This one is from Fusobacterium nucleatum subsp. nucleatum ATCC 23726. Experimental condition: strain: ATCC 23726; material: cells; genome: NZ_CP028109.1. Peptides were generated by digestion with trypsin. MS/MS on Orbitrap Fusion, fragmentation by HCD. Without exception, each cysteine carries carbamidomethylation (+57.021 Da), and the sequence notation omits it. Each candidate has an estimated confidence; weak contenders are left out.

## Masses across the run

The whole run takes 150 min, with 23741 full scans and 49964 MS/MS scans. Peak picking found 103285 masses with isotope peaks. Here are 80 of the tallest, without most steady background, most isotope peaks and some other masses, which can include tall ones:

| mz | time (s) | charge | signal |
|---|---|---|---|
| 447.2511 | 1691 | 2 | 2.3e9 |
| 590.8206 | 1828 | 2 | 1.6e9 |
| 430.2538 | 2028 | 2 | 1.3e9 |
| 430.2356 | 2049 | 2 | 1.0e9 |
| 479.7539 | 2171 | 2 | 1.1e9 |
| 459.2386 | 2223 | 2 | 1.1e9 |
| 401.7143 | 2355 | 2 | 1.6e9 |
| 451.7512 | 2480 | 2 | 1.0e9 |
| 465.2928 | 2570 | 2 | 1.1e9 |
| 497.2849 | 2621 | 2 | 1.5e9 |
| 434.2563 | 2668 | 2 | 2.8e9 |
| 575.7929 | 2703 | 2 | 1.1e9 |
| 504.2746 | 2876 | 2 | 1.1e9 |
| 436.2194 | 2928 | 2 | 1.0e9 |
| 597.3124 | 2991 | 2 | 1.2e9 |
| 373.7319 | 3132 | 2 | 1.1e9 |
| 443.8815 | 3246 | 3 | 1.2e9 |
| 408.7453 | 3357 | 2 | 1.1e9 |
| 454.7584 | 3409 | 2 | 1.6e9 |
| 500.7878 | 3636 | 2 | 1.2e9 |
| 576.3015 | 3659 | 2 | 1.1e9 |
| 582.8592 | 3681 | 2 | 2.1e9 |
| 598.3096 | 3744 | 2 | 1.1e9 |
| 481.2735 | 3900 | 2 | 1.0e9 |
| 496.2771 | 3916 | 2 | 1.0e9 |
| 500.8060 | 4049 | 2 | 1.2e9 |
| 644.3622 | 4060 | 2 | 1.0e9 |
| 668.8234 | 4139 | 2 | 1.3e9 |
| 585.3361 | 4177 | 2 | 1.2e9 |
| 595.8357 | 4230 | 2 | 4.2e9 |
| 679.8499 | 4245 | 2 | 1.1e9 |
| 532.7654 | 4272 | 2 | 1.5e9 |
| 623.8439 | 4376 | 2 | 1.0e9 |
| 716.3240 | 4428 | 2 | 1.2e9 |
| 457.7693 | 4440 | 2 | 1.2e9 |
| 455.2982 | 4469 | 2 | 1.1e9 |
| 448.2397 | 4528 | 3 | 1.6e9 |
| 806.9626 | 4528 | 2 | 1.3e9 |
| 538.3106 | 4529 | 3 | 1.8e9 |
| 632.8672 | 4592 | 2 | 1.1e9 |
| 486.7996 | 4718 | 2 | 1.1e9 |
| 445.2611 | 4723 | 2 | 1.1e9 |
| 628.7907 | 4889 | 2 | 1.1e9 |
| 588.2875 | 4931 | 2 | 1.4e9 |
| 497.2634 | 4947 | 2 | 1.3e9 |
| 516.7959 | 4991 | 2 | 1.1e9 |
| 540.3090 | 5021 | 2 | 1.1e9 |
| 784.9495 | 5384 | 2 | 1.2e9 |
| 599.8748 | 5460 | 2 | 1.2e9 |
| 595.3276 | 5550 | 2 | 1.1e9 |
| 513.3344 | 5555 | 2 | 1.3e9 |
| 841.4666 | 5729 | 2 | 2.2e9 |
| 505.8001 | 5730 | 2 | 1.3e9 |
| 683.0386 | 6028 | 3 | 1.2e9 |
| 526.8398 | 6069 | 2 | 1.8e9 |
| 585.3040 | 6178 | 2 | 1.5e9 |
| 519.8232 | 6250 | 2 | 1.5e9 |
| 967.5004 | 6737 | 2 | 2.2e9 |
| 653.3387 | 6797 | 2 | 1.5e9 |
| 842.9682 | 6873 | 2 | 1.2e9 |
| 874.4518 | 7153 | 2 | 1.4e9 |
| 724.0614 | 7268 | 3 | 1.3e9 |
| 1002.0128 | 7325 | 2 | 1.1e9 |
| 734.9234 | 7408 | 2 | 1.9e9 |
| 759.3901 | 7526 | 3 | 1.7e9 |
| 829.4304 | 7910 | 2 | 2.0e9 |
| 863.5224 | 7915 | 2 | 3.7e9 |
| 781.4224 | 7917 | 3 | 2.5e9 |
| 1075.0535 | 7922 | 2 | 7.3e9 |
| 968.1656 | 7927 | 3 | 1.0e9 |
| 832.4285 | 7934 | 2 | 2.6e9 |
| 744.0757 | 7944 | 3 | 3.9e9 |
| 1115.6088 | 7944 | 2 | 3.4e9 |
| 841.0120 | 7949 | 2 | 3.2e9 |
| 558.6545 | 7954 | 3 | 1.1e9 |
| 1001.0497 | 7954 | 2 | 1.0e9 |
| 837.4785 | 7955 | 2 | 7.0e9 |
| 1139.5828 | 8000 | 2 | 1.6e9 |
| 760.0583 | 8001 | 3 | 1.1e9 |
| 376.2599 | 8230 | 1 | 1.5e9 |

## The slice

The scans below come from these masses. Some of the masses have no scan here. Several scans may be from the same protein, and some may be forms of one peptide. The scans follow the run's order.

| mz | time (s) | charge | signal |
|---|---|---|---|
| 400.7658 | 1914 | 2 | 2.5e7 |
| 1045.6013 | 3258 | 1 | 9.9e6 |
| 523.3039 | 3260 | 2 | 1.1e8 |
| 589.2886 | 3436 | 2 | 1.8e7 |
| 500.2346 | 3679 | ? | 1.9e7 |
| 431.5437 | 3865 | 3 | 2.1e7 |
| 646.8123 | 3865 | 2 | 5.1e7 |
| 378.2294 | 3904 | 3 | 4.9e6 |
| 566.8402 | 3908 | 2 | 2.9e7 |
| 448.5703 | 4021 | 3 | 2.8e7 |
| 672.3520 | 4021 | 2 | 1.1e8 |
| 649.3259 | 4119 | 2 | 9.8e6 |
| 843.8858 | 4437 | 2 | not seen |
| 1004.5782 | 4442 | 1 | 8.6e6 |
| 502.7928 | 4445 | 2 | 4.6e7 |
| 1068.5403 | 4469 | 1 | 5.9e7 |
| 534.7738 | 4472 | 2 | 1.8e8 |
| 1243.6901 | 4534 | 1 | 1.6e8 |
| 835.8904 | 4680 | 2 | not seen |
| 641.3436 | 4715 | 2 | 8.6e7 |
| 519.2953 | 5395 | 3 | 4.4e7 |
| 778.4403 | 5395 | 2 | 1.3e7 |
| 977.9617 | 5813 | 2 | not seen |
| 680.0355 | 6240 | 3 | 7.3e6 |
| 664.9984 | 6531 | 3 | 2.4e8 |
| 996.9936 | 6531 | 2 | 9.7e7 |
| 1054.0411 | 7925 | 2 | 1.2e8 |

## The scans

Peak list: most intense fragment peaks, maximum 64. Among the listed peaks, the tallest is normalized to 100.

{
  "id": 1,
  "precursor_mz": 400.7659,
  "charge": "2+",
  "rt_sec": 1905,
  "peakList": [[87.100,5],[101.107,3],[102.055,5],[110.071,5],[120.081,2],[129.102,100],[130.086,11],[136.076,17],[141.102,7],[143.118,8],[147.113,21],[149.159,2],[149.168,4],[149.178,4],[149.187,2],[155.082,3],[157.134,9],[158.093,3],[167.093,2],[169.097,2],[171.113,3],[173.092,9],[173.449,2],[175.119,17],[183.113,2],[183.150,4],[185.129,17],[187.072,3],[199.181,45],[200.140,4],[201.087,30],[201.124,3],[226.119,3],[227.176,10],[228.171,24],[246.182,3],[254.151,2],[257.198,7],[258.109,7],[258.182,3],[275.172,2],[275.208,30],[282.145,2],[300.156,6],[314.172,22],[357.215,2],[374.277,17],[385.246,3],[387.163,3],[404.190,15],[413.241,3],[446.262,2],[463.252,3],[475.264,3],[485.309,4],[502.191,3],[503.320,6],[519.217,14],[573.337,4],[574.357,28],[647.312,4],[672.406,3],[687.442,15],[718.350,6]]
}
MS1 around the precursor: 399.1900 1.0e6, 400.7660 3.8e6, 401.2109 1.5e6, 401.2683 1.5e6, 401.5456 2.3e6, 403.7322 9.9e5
Ion assignments:
- y1 +K, 147.11
- y2 +K, 275.21
- y3 +V, 374.28
- y4 +E, 503.32
- y5 +A, 574.36
- y6 +L, 687.44
- b2 +IL, 227.18
- y1-H2O, 129.10
- y1-NH3, 130.09
- y2-H2O, 257.20
- y2-NH3, 258.18
- y4-H2O, 485.31
- a2, 199.18
- int. AEV-H2O, 282.15
- int. AEV, 300.16
- int. LAE, 314.17
- int. EVK, 357.22
- int. LAEV, 413.24
- imm(K), 101.11
- imm(E), 102.06
Match: ILAEVKK
Estimated confidence: fair, 70%
Other possibilities: LIAEVKK - speculative, 25%
From: Pyridine nucleotide-disulfide oxidoreductase (HMPREF0397_1349, D5RDR4)

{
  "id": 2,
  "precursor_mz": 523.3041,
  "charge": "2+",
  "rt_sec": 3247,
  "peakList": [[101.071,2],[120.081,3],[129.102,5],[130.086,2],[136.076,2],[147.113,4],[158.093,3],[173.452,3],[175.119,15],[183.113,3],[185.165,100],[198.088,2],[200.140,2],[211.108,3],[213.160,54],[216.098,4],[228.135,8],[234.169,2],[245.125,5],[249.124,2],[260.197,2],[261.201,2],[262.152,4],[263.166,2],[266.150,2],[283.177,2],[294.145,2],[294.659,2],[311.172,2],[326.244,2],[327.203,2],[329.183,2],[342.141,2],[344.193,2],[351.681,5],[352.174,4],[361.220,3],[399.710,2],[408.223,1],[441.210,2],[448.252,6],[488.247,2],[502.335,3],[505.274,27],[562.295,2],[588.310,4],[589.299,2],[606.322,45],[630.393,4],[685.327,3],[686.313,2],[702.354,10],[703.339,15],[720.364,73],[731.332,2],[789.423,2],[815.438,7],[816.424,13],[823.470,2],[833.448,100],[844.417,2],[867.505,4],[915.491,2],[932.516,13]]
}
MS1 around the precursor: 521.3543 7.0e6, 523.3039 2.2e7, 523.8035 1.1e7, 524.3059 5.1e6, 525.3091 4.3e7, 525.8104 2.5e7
Ion assignments:
- y1 +R, 175.12
- y2 +S, 262.15
- y3 +V, 361.22
- y4 +S, 448.25
- y5 +G, 505.27
- y6 +T, 606.32
- y7 +N, 720.36
- y8 +I, 833.45
- y9 +V, 932.52
- b2 +IV, 213.16
- b3 +I, 326.24
- y1-NH3, 158.09
- y2-NH3, 245.13
- y3-NH3, 344.19
- y5-NH3, 488.25
- y6-H2O, 588.31
- y6-NH3, 589.30
- y6-H2O++, 294.66
- y7-H2O, 702.35
- y7-NH3, 703.34
- y7-H2O++, 351.68
- y7-NH3++, 352.17
- y8-H2O, 815.44
- y8-NH3, 816.42
- y8-H2O++, 408.22
- y9-NH3, 915.49
- a2, 185.17
- int. NT-H2O, 198.09
- int. IN-CO, 200.14
- int. NT, 216.10
- int. IN, 228.14
- int. INT-H2O, 311.17
- int. VIN, 327.20
- int. INT, 329.18
Match: IVINTGSVSR
Estimated confidence: firm, 99%
From: Pyridine nucleotide-disulfide oxidoreductase (HMPREF0397_1349, D5RDR4)

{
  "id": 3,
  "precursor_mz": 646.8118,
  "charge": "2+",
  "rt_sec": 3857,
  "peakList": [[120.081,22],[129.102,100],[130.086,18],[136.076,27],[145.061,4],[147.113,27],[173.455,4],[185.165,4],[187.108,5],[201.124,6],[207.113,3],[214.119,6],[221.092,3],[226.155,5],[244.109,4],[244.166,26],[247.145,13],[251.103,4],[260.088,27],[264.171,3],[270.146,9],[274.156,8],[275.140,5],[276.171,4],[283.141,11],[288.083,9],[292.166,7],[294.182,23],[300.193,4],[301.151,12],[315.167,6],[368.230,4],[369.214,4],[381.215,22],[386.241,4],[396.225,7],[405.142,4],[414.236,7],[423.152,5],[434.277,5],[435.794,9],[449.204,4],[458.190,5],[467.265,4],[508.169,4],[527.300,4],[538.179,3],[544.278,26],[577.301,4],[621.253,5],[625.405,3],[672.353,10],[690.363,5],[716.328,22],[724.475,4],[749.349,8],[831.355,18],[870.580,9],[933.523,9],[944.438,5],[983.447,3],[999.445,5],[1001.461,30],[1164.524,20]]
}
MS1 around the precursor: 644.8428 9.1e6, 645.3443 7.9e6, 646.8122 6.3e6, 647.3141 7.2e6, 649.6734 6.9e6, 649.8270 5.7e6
Ion assignments:
- y1 +K, 147.11
- y2 +F, 294.18
- y3 +S, 381.22
- y4 +Y, 544.28
- y6 +GD, 716.33
- y7 +D, 831.36
- y8 +I, 944.44
- y9 +G, 1001.46
- y10 +Y, 1164.52
- b2 +KY, 292.17
- b5 +GID, 577.30
- b7 +GD, 749.35
- b9 +YS, 999.45
- y1-H2O, 129.10
- y1-NH3, 130.09
- y2-H2O, 276.17
- y9-H2O, 983.45
- b2-H2O, 274.16
- b2-NH3, 275.14
- a2, 264.17
- int. YG, 221.09
- int. YS, 251.10
- int. DGD, 288.08
- int. GDYS, 423.15
- int. YGID, 449.20
- imm(F), 120.08
- imm(Y), 136.08
Match: KYGIDGDYSFK
Estimated confidence: firm, 99%
From: Pyridine nucleotide-disulfide oxidoreductase (HMPREF0397_1349, D5RDR4)

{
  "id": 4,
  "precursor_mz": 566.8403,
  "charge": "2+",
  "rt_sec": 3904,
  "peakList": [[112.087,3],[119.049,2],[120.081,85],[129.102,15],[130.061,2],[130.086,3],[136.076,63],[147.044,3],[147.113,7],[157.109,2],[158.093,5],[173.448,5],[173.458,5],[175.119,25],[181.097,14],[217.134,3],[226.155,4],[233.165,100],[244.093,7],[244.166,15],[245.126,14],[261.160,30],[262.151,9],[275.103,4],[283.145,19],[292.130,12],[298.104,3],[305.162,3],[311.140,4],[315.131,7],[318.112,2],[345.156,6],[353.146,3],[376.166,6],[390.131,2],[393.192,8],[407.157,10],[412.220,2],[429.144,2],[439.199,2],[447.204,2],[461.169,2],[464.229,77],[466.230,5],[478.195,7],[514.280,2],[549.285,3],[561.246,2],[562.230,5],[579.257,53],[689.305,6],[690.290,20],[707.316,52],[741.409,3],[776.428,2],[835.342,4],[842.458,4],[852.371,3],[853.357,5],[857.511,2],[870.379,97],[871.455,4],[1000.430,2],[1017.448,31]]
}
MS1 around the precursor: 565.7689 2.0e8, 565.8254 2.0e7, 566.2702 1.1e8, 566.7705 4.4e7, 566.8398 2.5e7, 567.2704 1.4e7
Ion assignments:
- y1 +K, 147.11
- y2 +P, 244.17
- y8, 857.51
- b7, 776.43
- y1-H2O, 129.10
- y1-NH3, 130.09
- y2-H2O, 226.16
- imm(F), 120.08
Match: KFALTNTIPK
Estimated confidence: good, 90%
From: Pyridine nucleotide-disulfide oxidoreductase (HMPREF0397_1349, D5RDR4)
Likely co-fragmented peptide: IFYQDAMSR, charge 2, m/z 565.77; its peaks: y1 175.12, b2 261.16, y2 262.15, y3 393.19, y4 464.23, y5 579.26, y6 707.32, y7 870.38, y8 1017.45

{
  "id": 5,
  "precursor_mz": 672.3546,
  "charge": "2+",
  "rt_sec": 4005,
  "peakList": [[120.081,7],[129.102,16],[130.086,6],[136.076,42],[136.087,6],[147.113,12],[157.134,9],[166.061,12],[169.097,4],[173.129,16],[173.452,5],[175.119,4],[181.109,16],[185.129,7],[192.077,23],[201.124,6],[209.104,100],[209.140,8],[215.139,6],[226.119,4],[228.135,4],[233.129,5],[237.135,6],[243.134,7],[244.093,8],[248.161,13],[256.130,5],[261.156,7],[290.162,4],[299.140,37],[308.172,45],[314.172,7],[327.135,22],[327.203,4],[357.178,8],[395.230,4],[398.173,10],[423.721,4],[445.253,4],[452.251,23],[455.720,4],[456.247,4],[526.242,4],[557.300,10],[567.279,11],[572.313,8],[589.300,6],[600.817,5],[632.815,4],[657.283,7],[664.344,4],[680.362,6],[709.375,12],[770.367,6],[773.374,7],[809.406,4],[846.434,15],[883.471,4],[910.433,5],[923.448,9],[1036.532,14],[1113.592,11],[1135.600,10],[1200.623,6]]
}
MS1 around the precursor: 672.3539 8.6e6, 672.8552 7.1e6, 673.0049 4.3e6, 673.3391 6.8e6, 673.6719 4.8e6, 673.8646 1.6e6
Ion assignments:
- y1 +K, 147.11
- y2 +T, 248.16
- y3 +F, 395.23
- y4 +G, 452.25
- y5 +D, 567.28
- y6 +I, 680.36
- y7 +E, 809.41
- y8 +N, 923.45
- y9 +I, 1036.53
- y10 +V, 1135.60
- b2 +AH, 209.10
- b3 +V, 308.17
- b6 +INE, 664.34
- y1-H2O, 129.10
- y1-NH3, 130.09
- b3-H2O, 290.16
- a2, 181.11
- int. HV-CO, 209.14
- int. EI-CO, 215.14
- int. IN, 228.14
- int. HV, 237.14
- int. EI, 243.13
- int. NE, 244.09
- int. VIN, 327.20
- int. INE, 357.18
- int. VINE, 456.25
- imm(F), 120.08
Match: AHVINEIDGFTK
Estimated confidence: firm, 99%
From: Pyridine nucleotide-disulfide oxidoreductase (HMPREF0397_1349, D5RDR4)

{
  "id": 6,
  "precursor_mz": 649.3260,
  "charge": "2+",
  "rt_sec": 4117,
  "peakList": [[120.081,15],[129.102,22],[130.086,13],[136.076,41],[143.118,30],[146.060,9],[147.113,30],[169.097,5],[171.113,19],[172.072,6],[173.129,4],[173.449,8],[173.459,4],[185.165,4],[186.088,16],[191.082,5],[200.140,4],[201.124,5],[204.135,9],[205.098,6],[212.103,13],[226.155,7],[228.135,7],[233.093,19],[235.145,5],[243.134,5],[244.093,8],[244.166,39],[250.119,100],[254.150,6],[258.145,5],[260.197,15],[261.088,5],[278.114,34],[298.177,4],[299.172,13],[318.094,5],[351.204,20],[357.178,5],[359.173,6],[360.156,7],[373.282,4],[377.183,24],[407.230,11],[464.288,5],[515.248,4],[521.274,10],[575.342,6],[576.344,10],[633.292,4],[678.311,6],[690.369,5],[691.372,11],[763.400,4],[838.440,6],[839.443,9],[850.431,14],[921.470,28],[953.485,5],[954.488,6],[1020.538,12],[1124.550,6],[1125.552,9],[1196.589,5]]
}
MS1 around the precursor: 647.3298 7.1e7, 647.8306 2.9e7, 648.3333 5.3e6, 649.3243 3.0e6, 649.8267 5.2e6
Ion assignments:
- y1 +K, 147.11
- y2 +P, 244.17
- y3 +Y, 407.23
- y4 +N, 521.27
- y6 +IE, 763.40
- y7 +S, 850.43
- y8 +A, 921.47
- y9 +V, 1020.54
- b2 +NY, 278.11
- b3 +V, 377.18
- y1-H2O, 129.10
- y1-NH3, 130.09
- y2-H2O, 226.16
- y5-NH3, 633.29
- b2-NH3, 261.09
- b3-H2O, 359.17
- b3-NH3, 360.16
- a2, 250.12
- int. VA-CO, 143.12
- int. VA, 171.11
- int. SI-CO, 173.13
- int. SI, 201.12
- int. IE, 243.13
- int. EN, 244.09
- int. VAS, 258.15
- int. IEN, 357.18
- imm(Y), 136.08
Match: NYVASIENYPK
Estimated confidence: firm, 99%
From: Adenine phosphoribosyltransferase (apt, Q8RDM9)

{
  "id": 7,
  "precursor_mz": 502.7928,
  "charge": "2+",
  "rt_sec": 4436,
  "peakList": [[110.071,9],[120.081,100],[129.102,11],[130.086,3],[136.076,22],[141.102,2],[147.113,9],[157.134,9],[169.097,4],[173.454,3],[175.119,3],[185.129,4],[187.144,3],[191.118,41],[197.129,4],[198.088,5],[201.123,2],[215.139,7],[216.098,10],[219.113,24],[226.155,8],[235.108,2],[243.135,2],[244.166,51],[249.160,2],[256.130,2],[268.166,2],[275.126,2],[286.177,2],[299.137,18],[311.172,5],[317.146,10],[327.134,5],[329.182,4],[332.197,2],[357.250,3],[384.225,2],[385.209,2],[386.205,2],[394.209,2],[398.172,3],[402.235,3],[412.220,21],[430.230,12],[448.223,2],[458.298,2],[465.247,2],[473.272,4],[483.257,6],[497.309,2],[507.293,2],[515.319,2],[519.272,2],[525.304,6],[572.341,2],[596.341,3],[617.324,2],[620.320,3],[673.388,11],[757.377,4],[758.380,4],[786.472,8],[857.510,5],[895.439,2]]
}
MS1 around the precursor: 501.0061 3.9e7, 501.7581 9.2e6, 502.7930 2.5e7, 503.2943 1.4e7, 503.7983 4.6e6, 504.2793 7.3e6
Against scan 4, this peptide measures about 128.09 Da lighter. Shared peaks include scan 4's y1, y2 and y8.
Ion assignments:
- y1 +K, 147.11
- y2 +P, 244.17
- y3 +I, 357.25
- y4 +T, 458.30
- y5 +N, 572.34
- y6 +T, 673.39
- y7 +L, 786.47
- y8 +A, 857.51
- b2 +FA, 219.11
- b3 +L, 332.20
- y1-H2O, 129.10
- y1-NH3, 130.09
- y2-H2O, 226.16
- a2, 191.12
- int. AL-CO, 157.13
- int. AL, 185.13
- int. LT-CO, 187.14
- int. LT-H2O, 197.13
- int. TN-H2O, 198.09
- int. LT, 215.14
- int. TN, 216.10
- int. ALT-H2O, 268.17
- int. ALT, 286.18
- int. TNT-H2O, 299.14
- int. LTN-H2O, 311.17
- int. TNT, 317.15
- int. LTN, 329.18
- int. LTNT, 430.23
- imm(F), 120.08
Match: FALTNTIPK
Estimated confidence: firm, 99%
From: Pyridine nucleotide-disulfide oxidoreductase (HMPREF0397_1349, D5RDR4)

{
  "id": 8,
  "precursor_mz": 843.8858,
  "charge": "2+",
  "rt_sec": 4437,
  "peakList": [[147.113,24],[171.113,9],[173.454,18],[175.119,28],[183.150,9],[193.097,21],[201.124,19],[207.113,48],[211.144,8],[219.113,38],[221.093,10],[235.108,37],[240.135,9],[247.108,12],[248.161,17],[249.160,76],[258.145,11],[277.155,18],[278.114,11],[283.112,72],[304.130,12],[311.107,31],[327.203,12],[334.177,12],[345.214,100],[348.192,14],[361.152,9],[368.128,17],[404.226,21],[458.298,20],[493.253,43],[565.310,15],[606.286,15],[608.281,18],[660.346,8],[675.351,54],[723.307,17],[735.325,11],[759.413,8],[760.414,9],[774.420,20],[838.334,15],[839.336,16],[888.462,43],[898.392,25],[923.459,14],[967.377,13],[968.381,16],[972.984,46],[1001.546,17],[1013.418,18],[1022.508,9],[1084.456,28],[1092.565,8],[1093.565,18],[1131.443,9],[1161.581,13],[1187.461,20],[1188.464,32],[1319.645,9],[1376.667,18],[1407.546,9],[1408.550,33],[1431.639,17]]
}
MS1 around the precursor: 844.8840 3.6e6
Ion assignments:
- y1 +K, 147.11
- y2 +T, 248.16
- y3 +P, 345.21
- y4 +L, 458.30
- y6 +GC, 675.35
- y7 +V, 774.42
- y8 +N, 888.46
- y9 +I, 1001.55
- y10 +C, 1161.58
- y12 +GT, 1319.65
- y13 +G, 1376.67
- b2 +M(ox)Y, 311.11
- b3 +G, 368.13
- y3-H2O, 327.20
- b2-CH4SO, 247.11
- b3-CH4SO, 304.13
- b4-CH4SO, 361.15
- a2, 283.11
- int. YGG, 278.11
Match: M(ox)YGGTCINVGCLPTK
Estimated confidence: firm, 99%
From: Pyridine nucleotide-disulfide oxidoreductase (HMPREF0397_1349, D5RDR4)
Likely co-fragmented peptide: YIGYGYEDDDFGNR, charge 2, m/z 842.35; its peaks: y1 175.12, b2 277.16, b3 334.18, y4 493.25, y5 608.28, y6 723.31, y7 838.33, y8 967.38, y10 1187.46, y12 1407.55

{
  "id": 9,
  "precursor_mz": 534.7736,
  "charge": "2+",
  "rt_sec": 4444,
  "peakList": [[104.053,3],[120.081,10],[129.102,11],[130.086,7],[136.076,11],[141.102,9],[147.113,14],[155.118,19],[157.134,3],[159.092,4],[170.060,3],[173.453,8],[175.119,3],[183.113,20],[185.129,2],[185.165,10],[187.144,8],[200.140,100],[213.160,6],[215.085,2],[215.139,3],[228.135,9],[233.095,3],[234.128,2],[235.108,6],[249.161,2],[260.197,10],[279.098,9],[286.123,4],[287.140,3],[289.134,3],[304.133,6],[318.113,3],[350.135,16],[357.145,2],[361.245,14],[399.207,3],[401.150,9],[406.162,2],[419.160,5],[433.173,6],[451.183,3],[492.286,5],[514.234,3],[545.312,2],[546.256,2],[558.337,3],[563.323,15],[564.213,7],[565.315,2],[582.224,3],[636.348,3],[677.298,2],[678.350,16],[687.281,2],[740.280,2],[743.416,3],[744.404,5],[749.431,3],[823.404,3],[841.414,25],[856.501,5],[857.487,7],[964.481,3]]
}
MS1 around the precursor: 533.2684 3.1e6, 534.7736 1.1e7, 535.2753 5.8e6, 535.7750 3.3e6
Ion assignments:
- y1 +K, 147.11
- y2 +I, 260.20
- y3 +T, 361.25
- y4 +M, 492.29
- y5 +A, 563.32
- y6 +D, 678.35
- y7 +Y, 841.41
- b2 +NI, 228.14
- y1-H2O, 129.10
- y1-NH3, 130.09
- y5-H2O, 545.31
- y7-H2O, 823.40
- a2, 200.14
- int. TI-CO, 187.14
- int. MT-H2O, 215.09
- int. TI, 215.14
- int. MT, 233.10
- int. YD, 279.10
- int. AMT-H2O, 286.12
- int. AMT, 304.13
- int. DAM, 318.11
- int. YDA, 350.14
- int. DAMT, 419.16
- imm(M), 104.05
- imm(Y), 136.08
Match: NIYDAMTIK
Estimated confidence: firm, 99%
From: Urocanate hydratase (hutU, D5RDU2)

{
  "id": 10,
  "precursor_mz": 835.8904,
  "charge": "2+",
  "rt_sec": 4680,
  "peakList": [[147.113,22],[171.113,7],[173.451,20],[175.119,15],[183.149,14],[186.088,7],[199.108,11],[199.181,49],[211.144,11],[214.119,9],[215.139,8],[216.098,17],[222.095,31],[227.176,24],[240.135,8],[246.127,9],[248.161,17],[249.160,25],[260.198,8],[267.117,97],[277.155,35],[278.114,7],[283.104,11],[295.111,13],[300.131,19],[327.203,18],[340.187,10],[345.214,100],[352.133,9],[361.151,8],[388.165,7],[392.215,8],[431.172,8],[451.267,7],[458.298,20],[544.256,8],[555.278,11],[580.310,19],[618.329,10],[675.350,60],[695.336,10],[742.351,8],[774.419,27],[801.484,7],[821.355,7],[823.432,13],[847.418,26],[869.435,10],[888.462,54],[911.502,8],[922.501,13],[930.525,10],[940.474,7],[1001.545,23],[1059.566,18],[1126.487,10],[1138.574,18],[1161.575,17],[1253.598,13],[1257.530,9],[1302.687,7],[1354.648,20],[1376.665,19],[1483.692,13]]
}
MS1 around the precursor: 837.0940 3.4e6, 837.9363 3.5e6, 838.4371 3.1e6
Against scan 8, the neutral mass is about 15.99 Da lighter. Shared peaks include that scan's y3, y4, y6, y7, y8, y9, y10 and y13. Shifted by that mass: scan 8's b2 to 295.11, b3 to 352.13.
Ion assignments:
- y1 +K, 147.11
- y2 +T, 248.16
- y3 +P, 345.21
- y4 +L, 458.30
- y5 +C, 618.33
- y6 +G, 675.35
- y7 +V, 774.42
- y8 +N, 888.46
- y9 +I, 1001.55
- y10 +C, 1161.58
- y13 +GGT, 1376.67
- b2 +MY, 295.11
- b3 +G, 352.13
- y3-H2O, 327.20
- a2, 267.12
- int. PT-CO, 171.11
- int. LP-CO, 183.15
- int. PT, 199.11
- int. LP, 211.14
- int. NV, 214.12
- int. GGT, 216.10
- int. YGG, 278.11
- int. CIN, 388.17
- int. NVGC, 431.17
Match: MYGGTCINVGCLPTK
Estimated confidence: firm, 99%
From: Pyridine nucleotide-disulfide oxidoreductase (HMPREF0397_1349, D5RDR4)
Likely co-fragmented peptide: IIANTTAEPLETDSEVKDEIYR, charge 3, m/z 836.42; its peaks: y1 175.12, b2 227.18, y3 451.27, y4 580.31, y5 695.34, y6 823.43, y7 922.50, y9 1138.57, y10 1253.60, y11 1354.65, y12 1483.69

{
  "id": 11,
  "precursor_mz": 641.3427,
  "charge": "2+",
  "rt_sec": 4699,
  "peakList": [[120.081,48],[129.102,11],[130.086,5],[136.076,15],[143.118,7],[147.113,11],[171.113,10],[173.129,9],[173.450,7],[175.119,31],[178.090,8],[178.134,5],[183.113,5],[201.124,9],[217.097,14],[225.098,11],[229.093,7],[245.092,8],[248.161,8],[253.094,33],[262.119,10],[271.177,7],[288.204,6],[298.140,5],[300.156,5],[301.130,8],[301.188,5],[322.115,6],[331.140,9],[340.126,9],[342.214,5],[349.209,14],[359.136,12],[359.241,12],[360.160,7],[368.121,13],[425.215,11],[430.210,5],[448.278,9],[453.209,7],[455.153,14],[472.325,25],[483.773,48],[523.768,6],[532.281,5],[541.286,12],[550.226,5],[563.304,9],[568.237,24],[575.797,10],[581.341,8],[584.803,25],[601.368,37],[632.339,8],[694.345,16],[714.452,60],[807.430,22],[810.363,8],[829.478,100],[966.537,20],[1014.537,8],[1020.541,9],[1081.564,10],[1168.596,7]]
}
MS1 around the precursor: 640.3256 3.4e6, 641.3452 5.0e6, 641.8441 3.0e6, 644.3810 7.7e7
Ion assignments:
- y1 +R, 175.12
- y2 +L, 288.20
- y3 +A, 359.24
- y4 +L, 472.33
- y5 +E, 601.37
- y5++, 301.19
- y6 +I, 714.45
- y7 +D, 829.48
- y8 +H, 966.54
- y8++, 483.77
- y9 +D, 1081.56
- y9++, 541.29
- y10 +S, 1168.60
- y10++, 584.80
- b2 +LS, 201.12
- b4 +DH, 453.21
- b5 +D, 568.24
- b7 +IE, 810.36
- y2-NH3, 271.18
- y3-NH3, 342.21
- y9-H2O++, 532.28
- y10-H2O++, 575.80
- b2-H2O, 183.11
- b3-H2O, 298.14
- b5-H2O, 550.23
- a2, 173.13
- a4, 425.22
- p-H2O++, 632.34
- int. DH-CO, 225.10
- int. DH, 253.09
- int. SDH-H2O, 322.12
- int. SDH, 340.13
- int. DHD, 368.12
- int. SDHD, 455.15
Match: LSDHDIELALR
Estimated confidence: firm, 99%
From: Urocanate hydratase (hutU, D5RDU2)
Likely co-fragmented peptide: FNGGVIMDVTTK, charge 2, m/z 641.33; its peaks: y1 147.11, y2 248.16, b2 262.12, y3 349.21, y4 448.28, y5 563.30, y6 694.35, y7 807.43, y10 1020.54

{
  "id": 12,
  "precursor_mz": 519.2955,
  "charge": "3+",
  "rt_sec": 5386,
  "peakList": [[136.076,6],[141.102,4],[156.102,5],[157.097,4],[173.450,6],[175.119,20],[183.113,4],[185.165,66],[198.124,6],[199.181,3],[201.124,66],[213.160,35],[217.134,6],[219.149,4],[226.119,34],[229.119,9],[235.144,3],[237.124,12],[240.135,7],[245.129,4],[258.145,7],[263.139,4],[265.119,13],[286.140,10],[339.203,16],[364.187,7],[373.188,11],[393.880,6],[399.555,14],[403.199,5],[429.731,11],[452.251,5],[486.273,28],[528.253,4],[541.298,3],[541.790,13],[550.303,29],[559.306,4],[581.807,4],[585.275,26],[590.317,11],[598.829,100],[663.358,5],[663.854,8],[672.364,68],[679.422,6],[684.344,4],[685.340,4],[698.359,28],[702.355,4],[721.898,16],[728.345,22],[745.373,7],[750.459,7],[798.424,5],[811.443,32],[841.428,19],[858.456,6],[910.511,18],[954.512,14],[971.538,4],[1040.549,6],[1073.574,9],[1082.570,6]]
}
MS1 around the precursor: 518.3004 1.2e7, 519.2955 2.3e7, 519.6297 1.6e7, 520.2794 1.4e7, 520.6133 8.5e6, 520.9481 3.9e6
Ion assignments:
- y1 +R, 175.12
- y4 +NNR, 559.31
- y6 +GE, 745.37
- y6++, 373.19
- y7 +L, 858.46
- y7++, 429.73
- y8 +I, 971.54
- y8++, 486.27
- y9++ +Q, 550.30
- y10++ +P, 598.83
- y10+++, 399.56
- y11++ +F, 672.36
- y12++ +V, 721.90
- b2 +IV, 213.16
- y6-NH3, 728.35
- y6-H2O++, 364.19
- y7-NH3, 841.43
- y8-NH3, 954.51
- y9-NH3, 1082.57
- y9-H2O++, 541.30
- y9-NH3++, 541.79
- y10-NH3++, 590.32
- y11-H2O++, 663.36
- y11-NH3++, 663.85
- a2, 185.17
- int. PQ-CO, 198.12
- int. FP-CO, 217.13
- int. PQ, 226.12
- int. FP, 245.13
- int. PQI, 339.20
Match: IVFPQILGENNRR
Estimated confidence: firm, 99%
From: Pyridine nucleotide-disulfide oxidoreductase (HMPREF0397_1349, D5RDR4)
Likely co-fragmented peptide: DIGVTYVILGHSER, charge 3, m/z 520.28; its peaks: b2 229.12, b3 286.14, y4 528.25, y5 585.28, y6 698.36, y7 811.44, y8 910.51, y9 1073.57

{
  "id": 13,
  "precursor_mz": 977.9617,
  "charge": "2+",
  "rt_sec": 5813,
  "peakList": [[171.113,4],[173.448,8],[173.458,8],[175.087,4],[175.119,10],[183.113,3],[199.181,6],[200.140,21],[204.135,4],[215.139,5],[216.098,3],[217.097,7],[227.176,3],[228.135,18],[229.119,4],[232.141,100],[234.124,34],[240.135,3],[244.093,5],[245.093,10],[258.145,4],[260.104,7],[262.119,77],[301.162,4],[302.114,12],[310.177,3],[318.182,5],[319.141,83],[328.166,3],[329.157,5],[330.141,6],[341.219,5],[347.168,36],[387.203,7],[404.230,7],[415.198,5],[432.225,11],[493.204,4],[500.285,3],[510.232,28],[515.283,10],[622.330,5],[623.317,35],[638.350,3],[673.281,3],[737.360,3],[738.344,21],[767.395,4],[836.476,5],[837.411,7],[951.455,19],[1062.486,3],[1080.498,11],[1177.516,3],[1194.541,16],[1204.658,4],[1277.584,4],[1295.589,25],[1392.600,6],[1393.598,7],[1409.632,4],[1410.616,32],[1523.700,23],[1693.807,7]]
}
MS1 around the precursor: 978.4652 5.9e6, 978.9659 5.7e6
Ion assignments:
- y1 +R, 175.12
- y2 +G, 232.14
- y3 +N(deam), 347.17
- y4 +Y, 510.23
- y5 +I, 623.32
- y6 +D, 738.34
- y7 +V, 837.41
- y8 +N, 951.46
- y9 +E, 1080.50
- y10 +N, 1194.54
- y11 +T, 1295.59
- y12 +D, 1410.62
- y13 +L, 1523.70
- y15 +GL, 1693.81
- b2 +NF, 262.12
- b3 +G, 319.14
- b4 +L, 432.23
- y3-H2O, 329.16
- y3-NH3, 330.14
- y4-NH3, 493.20
- y9-H2O, 1062.49
- y10-NH3, 1177.52
- y11-H2O, 1277.58
- y12-H2O, 1392.60
- y12-NH3, 1393.60
- b2-NH3, 245.09
- b3-NH3, 302.11
- b4-NH3, 415.20
- a2, 234.12
- a4, 404.23
- int. GL, 171.11
- int. LL-CO, 199.18
- int. TN, 216.10
- int. LL, 227.18
- int. LD, 229.12
- int. NE, 244.09
- int. FGL, 318.18
Match: NFGLLDTNENVDIYN(deam)GR
Estimated confidence: tentative, 50%
Other possibilities: NFGILDTNENVDIYN(deam)GR - tentative, 50%
From: Pyridine nucleotide-disulfide oxidoreductase (HMPREF0397_1349, D5RDR4)

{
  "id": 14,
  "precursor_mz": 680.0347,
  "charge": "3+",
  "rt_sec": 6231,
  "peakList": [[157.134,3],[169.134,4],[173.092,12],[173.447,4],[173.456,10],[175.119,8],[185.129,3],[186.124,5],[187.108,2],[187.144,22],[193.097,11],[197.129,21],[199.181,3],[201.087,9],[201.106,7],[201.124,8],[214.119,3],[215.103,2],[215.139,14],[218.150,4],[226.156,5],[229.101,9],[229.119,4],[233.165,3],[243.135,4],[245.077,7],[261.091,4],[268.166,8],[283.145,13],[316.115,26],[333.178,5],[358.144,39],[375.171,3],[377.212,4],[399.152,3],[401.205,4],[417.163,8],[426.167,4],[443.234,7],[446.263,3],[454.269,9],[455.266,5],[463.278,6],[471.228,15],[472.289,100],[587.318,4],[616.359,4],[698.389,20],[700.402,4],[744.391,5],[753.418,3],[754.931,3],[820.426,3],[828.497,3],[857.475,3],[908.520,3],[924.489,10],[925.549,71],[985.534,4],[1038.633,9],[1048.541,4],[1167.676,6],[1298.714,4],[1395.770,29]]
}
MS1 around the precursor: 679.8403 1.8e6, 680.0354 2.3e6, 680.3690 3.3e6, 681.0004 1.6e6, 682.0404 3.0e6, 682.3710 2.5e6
Ion assignments:
- y1 +R, 175.12
- y4 +PSI, 472.29
- y5 +D, 587.32
- y6 +L, 700.40
- y7 +K, 828.50
- y8 +P, 925.55
- y8++, 463.28
- y9 +I, 1038.63
- y10 +E, 1167.68
- y11 +M, 1298.71
- y12 +P, 1395.77
- y12++, 698.39
- y13++ +I, 754.93
- b2 +LT, 215.14
- y4-NH3, 455.27
- y8-NH3, 908.52
- b2-H2O, 197.13
- b3-H2O, 268.17
- a2, 187.14
- int. TA, 173.09
- int. AE, 201.09
- int. PM-CO, 201.11
- int. SI, 201.12
- int. PK, 226.16
- int. PM, 229.10
- int. DI, 229.12
- int. EI, 243.14
- int. ED, 245.08
- int. ME, 261.09
- int. AED, 316.12
- int. PME, 358.14
- int. TAED, 417.16
- int. PKLD, 454.27
- int. IPME, 471.23
Match: LTAEDIPMEIPKLDPSIR
Estimated confidence: firm, 99%
From: Urocanate hydratase (hutU, D5RDU2)

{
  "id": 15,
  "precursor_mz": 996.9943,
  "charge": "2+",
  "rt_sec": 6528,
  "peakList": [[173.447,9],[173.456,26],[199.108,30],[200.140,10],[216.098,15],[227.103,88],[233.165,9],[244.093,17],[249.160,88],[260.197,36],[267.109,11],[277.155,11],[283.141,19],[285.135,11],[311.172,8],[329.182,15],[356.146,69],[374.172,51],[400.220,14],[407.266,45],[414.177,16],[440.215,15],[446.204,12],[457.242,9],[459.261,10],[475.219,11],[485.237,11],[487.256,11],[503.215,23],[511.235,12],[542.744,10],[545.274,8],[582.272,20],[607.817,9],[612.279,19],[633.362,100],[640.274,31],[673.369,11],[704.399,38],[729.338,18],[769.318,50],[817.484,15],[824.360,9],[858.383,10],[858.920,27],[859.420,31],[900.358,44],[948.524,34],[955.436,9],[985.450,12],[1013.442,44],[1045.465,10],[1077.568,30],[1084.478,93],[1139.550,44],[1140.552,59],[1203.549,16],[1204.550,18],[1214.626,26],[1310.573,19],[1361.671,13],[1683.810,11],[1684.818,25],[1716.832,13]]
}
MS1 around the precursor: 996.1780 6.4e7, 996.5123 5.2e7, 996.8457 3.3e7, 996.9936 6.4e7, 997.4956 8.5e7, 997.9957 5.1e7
Ion assignments:
- y2 +LK, 260.20
- y3 +F, 407.27
- y5 +PE, 633.36
- y6 +A, 704.40
- y7 +L, 817.48
- y8 +M, 948.52
- y9 +E, 1077.57
- y10 +H, 1214.63
- y10++, 607.82
- y14, 1716.83
- y14++, 858.92
- b2 +YI, 277.16
- b8, 1045.47
- b12++, 729.34
- b4-H2O, 485.24
- a2, 249.16
- int. PEE, 356.15
- int. PEF, 374.17
- int. EFH, 414.18
- int. PEFL, 487.26
- int. PEEF, 503.22
- int. HEML, 511.24
- int. PEEFH, 640.27
- int. PEEFHE, 769.32
- y14++ isotope, 859.42
Match: YIPEEFHEMLAPEFLK
Estimated confidence: firm, 99%
From: Urocanate hydratase (hutU, D5RDU2)

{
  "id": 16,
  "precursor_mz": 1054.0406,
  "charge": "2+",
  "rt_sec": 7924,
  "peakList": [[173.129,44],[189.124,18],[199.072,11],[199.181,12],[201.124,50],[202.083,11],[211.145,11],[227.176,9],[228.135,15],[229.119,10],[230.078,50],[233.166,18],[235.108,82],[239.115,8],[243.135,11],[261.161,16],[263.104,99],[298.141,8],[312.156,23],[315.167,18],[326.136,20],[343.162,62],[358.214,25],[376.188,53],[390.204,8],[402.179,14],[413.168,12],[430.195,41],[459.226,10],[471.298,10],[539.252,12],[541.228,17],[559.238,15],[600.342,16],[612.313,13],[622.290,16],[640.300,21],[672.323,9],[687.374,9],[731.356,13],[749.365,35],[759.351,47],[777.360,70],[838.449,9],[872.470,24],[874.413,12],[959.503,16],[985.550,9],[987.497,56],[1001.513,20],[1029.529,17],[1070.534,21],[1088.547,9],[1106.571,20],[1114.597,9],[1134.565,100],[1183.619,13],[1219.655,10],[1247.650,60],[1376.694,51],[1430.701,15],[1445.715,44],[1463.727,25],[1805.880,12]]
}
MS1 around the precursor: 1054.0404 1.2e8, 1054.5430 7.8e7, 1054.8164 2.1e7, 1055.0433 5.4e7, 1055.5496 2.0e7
Ion assignments:
- y2 +LG, 189.12
- b2 +DF, 263.10
- b3 +I, 376.19
- b4 +Y, 539.25
- b5 +T, 640.30
- b6 +H, 777.36
- b7 +P, 874.41
- b8 +I, 987.50
- b9 +F, 1134.57
- b10 +I, 1247.65
- b11 +E, 1376.69
- b12 +S, 1463.73
- b15 +LND, 1805.88
- b5-H2O, 622.29
- b6-H2O, 759.35
- b12-H2O, 1445.72
- a2, 235.11
- a6, 749.37
- a8, 959.50
- a9, 1106.57
- a10, 1219.66
- int. SL-CO, 173.13
- int. IL-CO, 199.18
- int. SL, 201.12
- int. ND-CO, 202.08
- int. PI, 211.15
- int. IL, 227.18
- int. LN, 228.14
- int. DI, 229.12
- int. ND, 230.08
- int. FI-CO, 233.17
- int. TH, 239.12
- int. IE, 243.14
- int. FI, 261.16
- int. SLN, 315.17
- int. LND, 343.16
- int. PIF, 358.21
- int. FIE, 390.20
- int. YTH, 402.18
- int. SLND, 430.20
- int. PIFI, 471.30
- int. PIFIE, 600.34
- int. PIFIES, 687.37
Match: DFIYTHPIFIESLNDILG
Estimated confidence: firm, 99%
From: Pyridine nucleotide-disulfide oxidoreductase (HMPREF0397_1349, D5RDR4)

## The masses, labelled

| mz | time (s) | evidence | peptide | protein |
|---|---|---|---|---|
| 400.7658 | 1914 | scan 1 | ILAEVKK (I or L uncertain) | Pyridine nucleotide-disulfide oxidoreductase (D5RDR4) |
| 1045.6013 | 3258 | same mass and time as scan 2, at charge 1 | IVINTGSVSR | Pyridine nucleotide-disulfide oxidoreductase (D5RDR4) |
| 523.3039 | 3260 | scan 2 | IVINTGSVSR | Pyridine nucleotide-disulfide oxidoreductase (D5RDR4) |
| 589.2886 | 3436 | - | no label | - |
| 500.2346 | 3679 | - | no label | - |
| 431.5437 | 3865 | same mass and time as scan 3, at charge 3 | KYGIDGDYSFK | Pyridine nucleotide-disulfide oxidoreductase (D5RDR4) |
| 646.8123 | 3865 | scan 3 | KYGIDGDYSFK | Pyridine nucleotide-disulfide oxidoreductase (D5RDR4) |
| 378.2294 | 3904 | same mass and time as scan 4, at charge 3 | KFALTNTIPK | Pyridine nucleotide-disulfide oxidoreductase (D5RDR4) |
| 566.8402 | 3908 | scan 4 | KFALTNTIPK | Pyridine nucleotide-disulfide oxidoreductase (D5RDR4) |
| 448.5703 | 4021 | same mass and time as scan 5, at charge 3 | AHVINEIDGFTK | Pyridine nucleotide-disulfide oxidoreductase (D5RDR4) |
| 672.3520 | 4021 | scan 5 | AHVINEIDGFTK | Pyridine nucleotide-disulfide oxidoreductase (D5RDR4) |
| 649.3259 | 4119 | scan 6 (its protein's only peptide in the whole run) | NYVASIENYPK | apt (rests on one peptide) |
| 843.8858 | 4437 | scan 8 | M(ox)YGGTCINVGCLPTK | Pyridine nucleotide-disulfide oxidoreductase (D5RDR4) |
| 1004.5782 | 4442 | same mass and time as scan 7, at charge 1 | FALTNTIPK | Pyridine nucleotide-disulfide oxidoreductase (D5RDR4) |
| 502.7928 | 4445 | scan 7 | FALTNTIPK | Pyridine nucleotide-disulfide oxidoreductase (D5RDR4) |
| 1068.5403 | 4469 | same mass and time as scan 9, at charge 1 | NIYDAMTIK | hutU |
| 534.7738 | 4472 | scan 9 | NIYDAMTIK | hutU |
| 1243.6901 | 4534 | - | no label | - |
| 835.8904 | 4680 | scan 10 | MYGGTCINVGCLPTK | Pyridine nucleotide-disulfide oxidoreductase (D5RDR4) |
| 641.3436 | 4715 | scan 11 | LSDHDIELALR | hutU |
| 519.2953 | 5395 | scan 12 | IVFPQILGENNRR | Pyridine nucleotide-disulfide oxidoreductase (D5RDR4) |
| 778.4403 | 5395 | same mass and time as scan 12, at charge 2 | IVFPQILGENNRR | Pyridine nucleotide-disulfide oxidoreductase (D5RDR4) |
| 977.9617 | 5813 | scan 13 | NFGLLDTNENVDIYN(deam)GR (I or L uncertain) | Pyridine nucleotide-disulfide oxidoreductase (D5RDR4) |
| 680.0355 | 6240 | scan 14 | LTAEDIPMEIPKLDPSIR | hutU |
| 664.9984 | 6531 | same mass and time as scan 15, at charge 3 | YIPEEFHEMLAPEFLK | hutU |
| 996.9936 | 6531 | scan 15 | YIPEEFHEMLAPEFLK | hutU |
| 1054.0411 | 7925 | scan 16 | DFIYTHPIFIESLNDILG | Pyridine nucleotide-disulfide oxidoreductase (D5RDR4) |

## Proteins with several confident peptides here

- Scans 1, 2, 3, 4, 5, 7, 8, 10, 12, 13 and 16: 10 peptides of Pyridine nucleotide-disulfide oxidoreductase (HMPREF0397_1349, D5RDR4). These scans cover residues 39-53, 61-77, 99-115, 141-150, 330-342, 380-401 and 442-459 of its 459 residues.
- Scans 9, 11, 14 and 15: 4 peptides of Urocanate hydratase (hutU, D5RDU2). These scans cover residues 6-32, 41-51 and 56-71 of its 673 residues.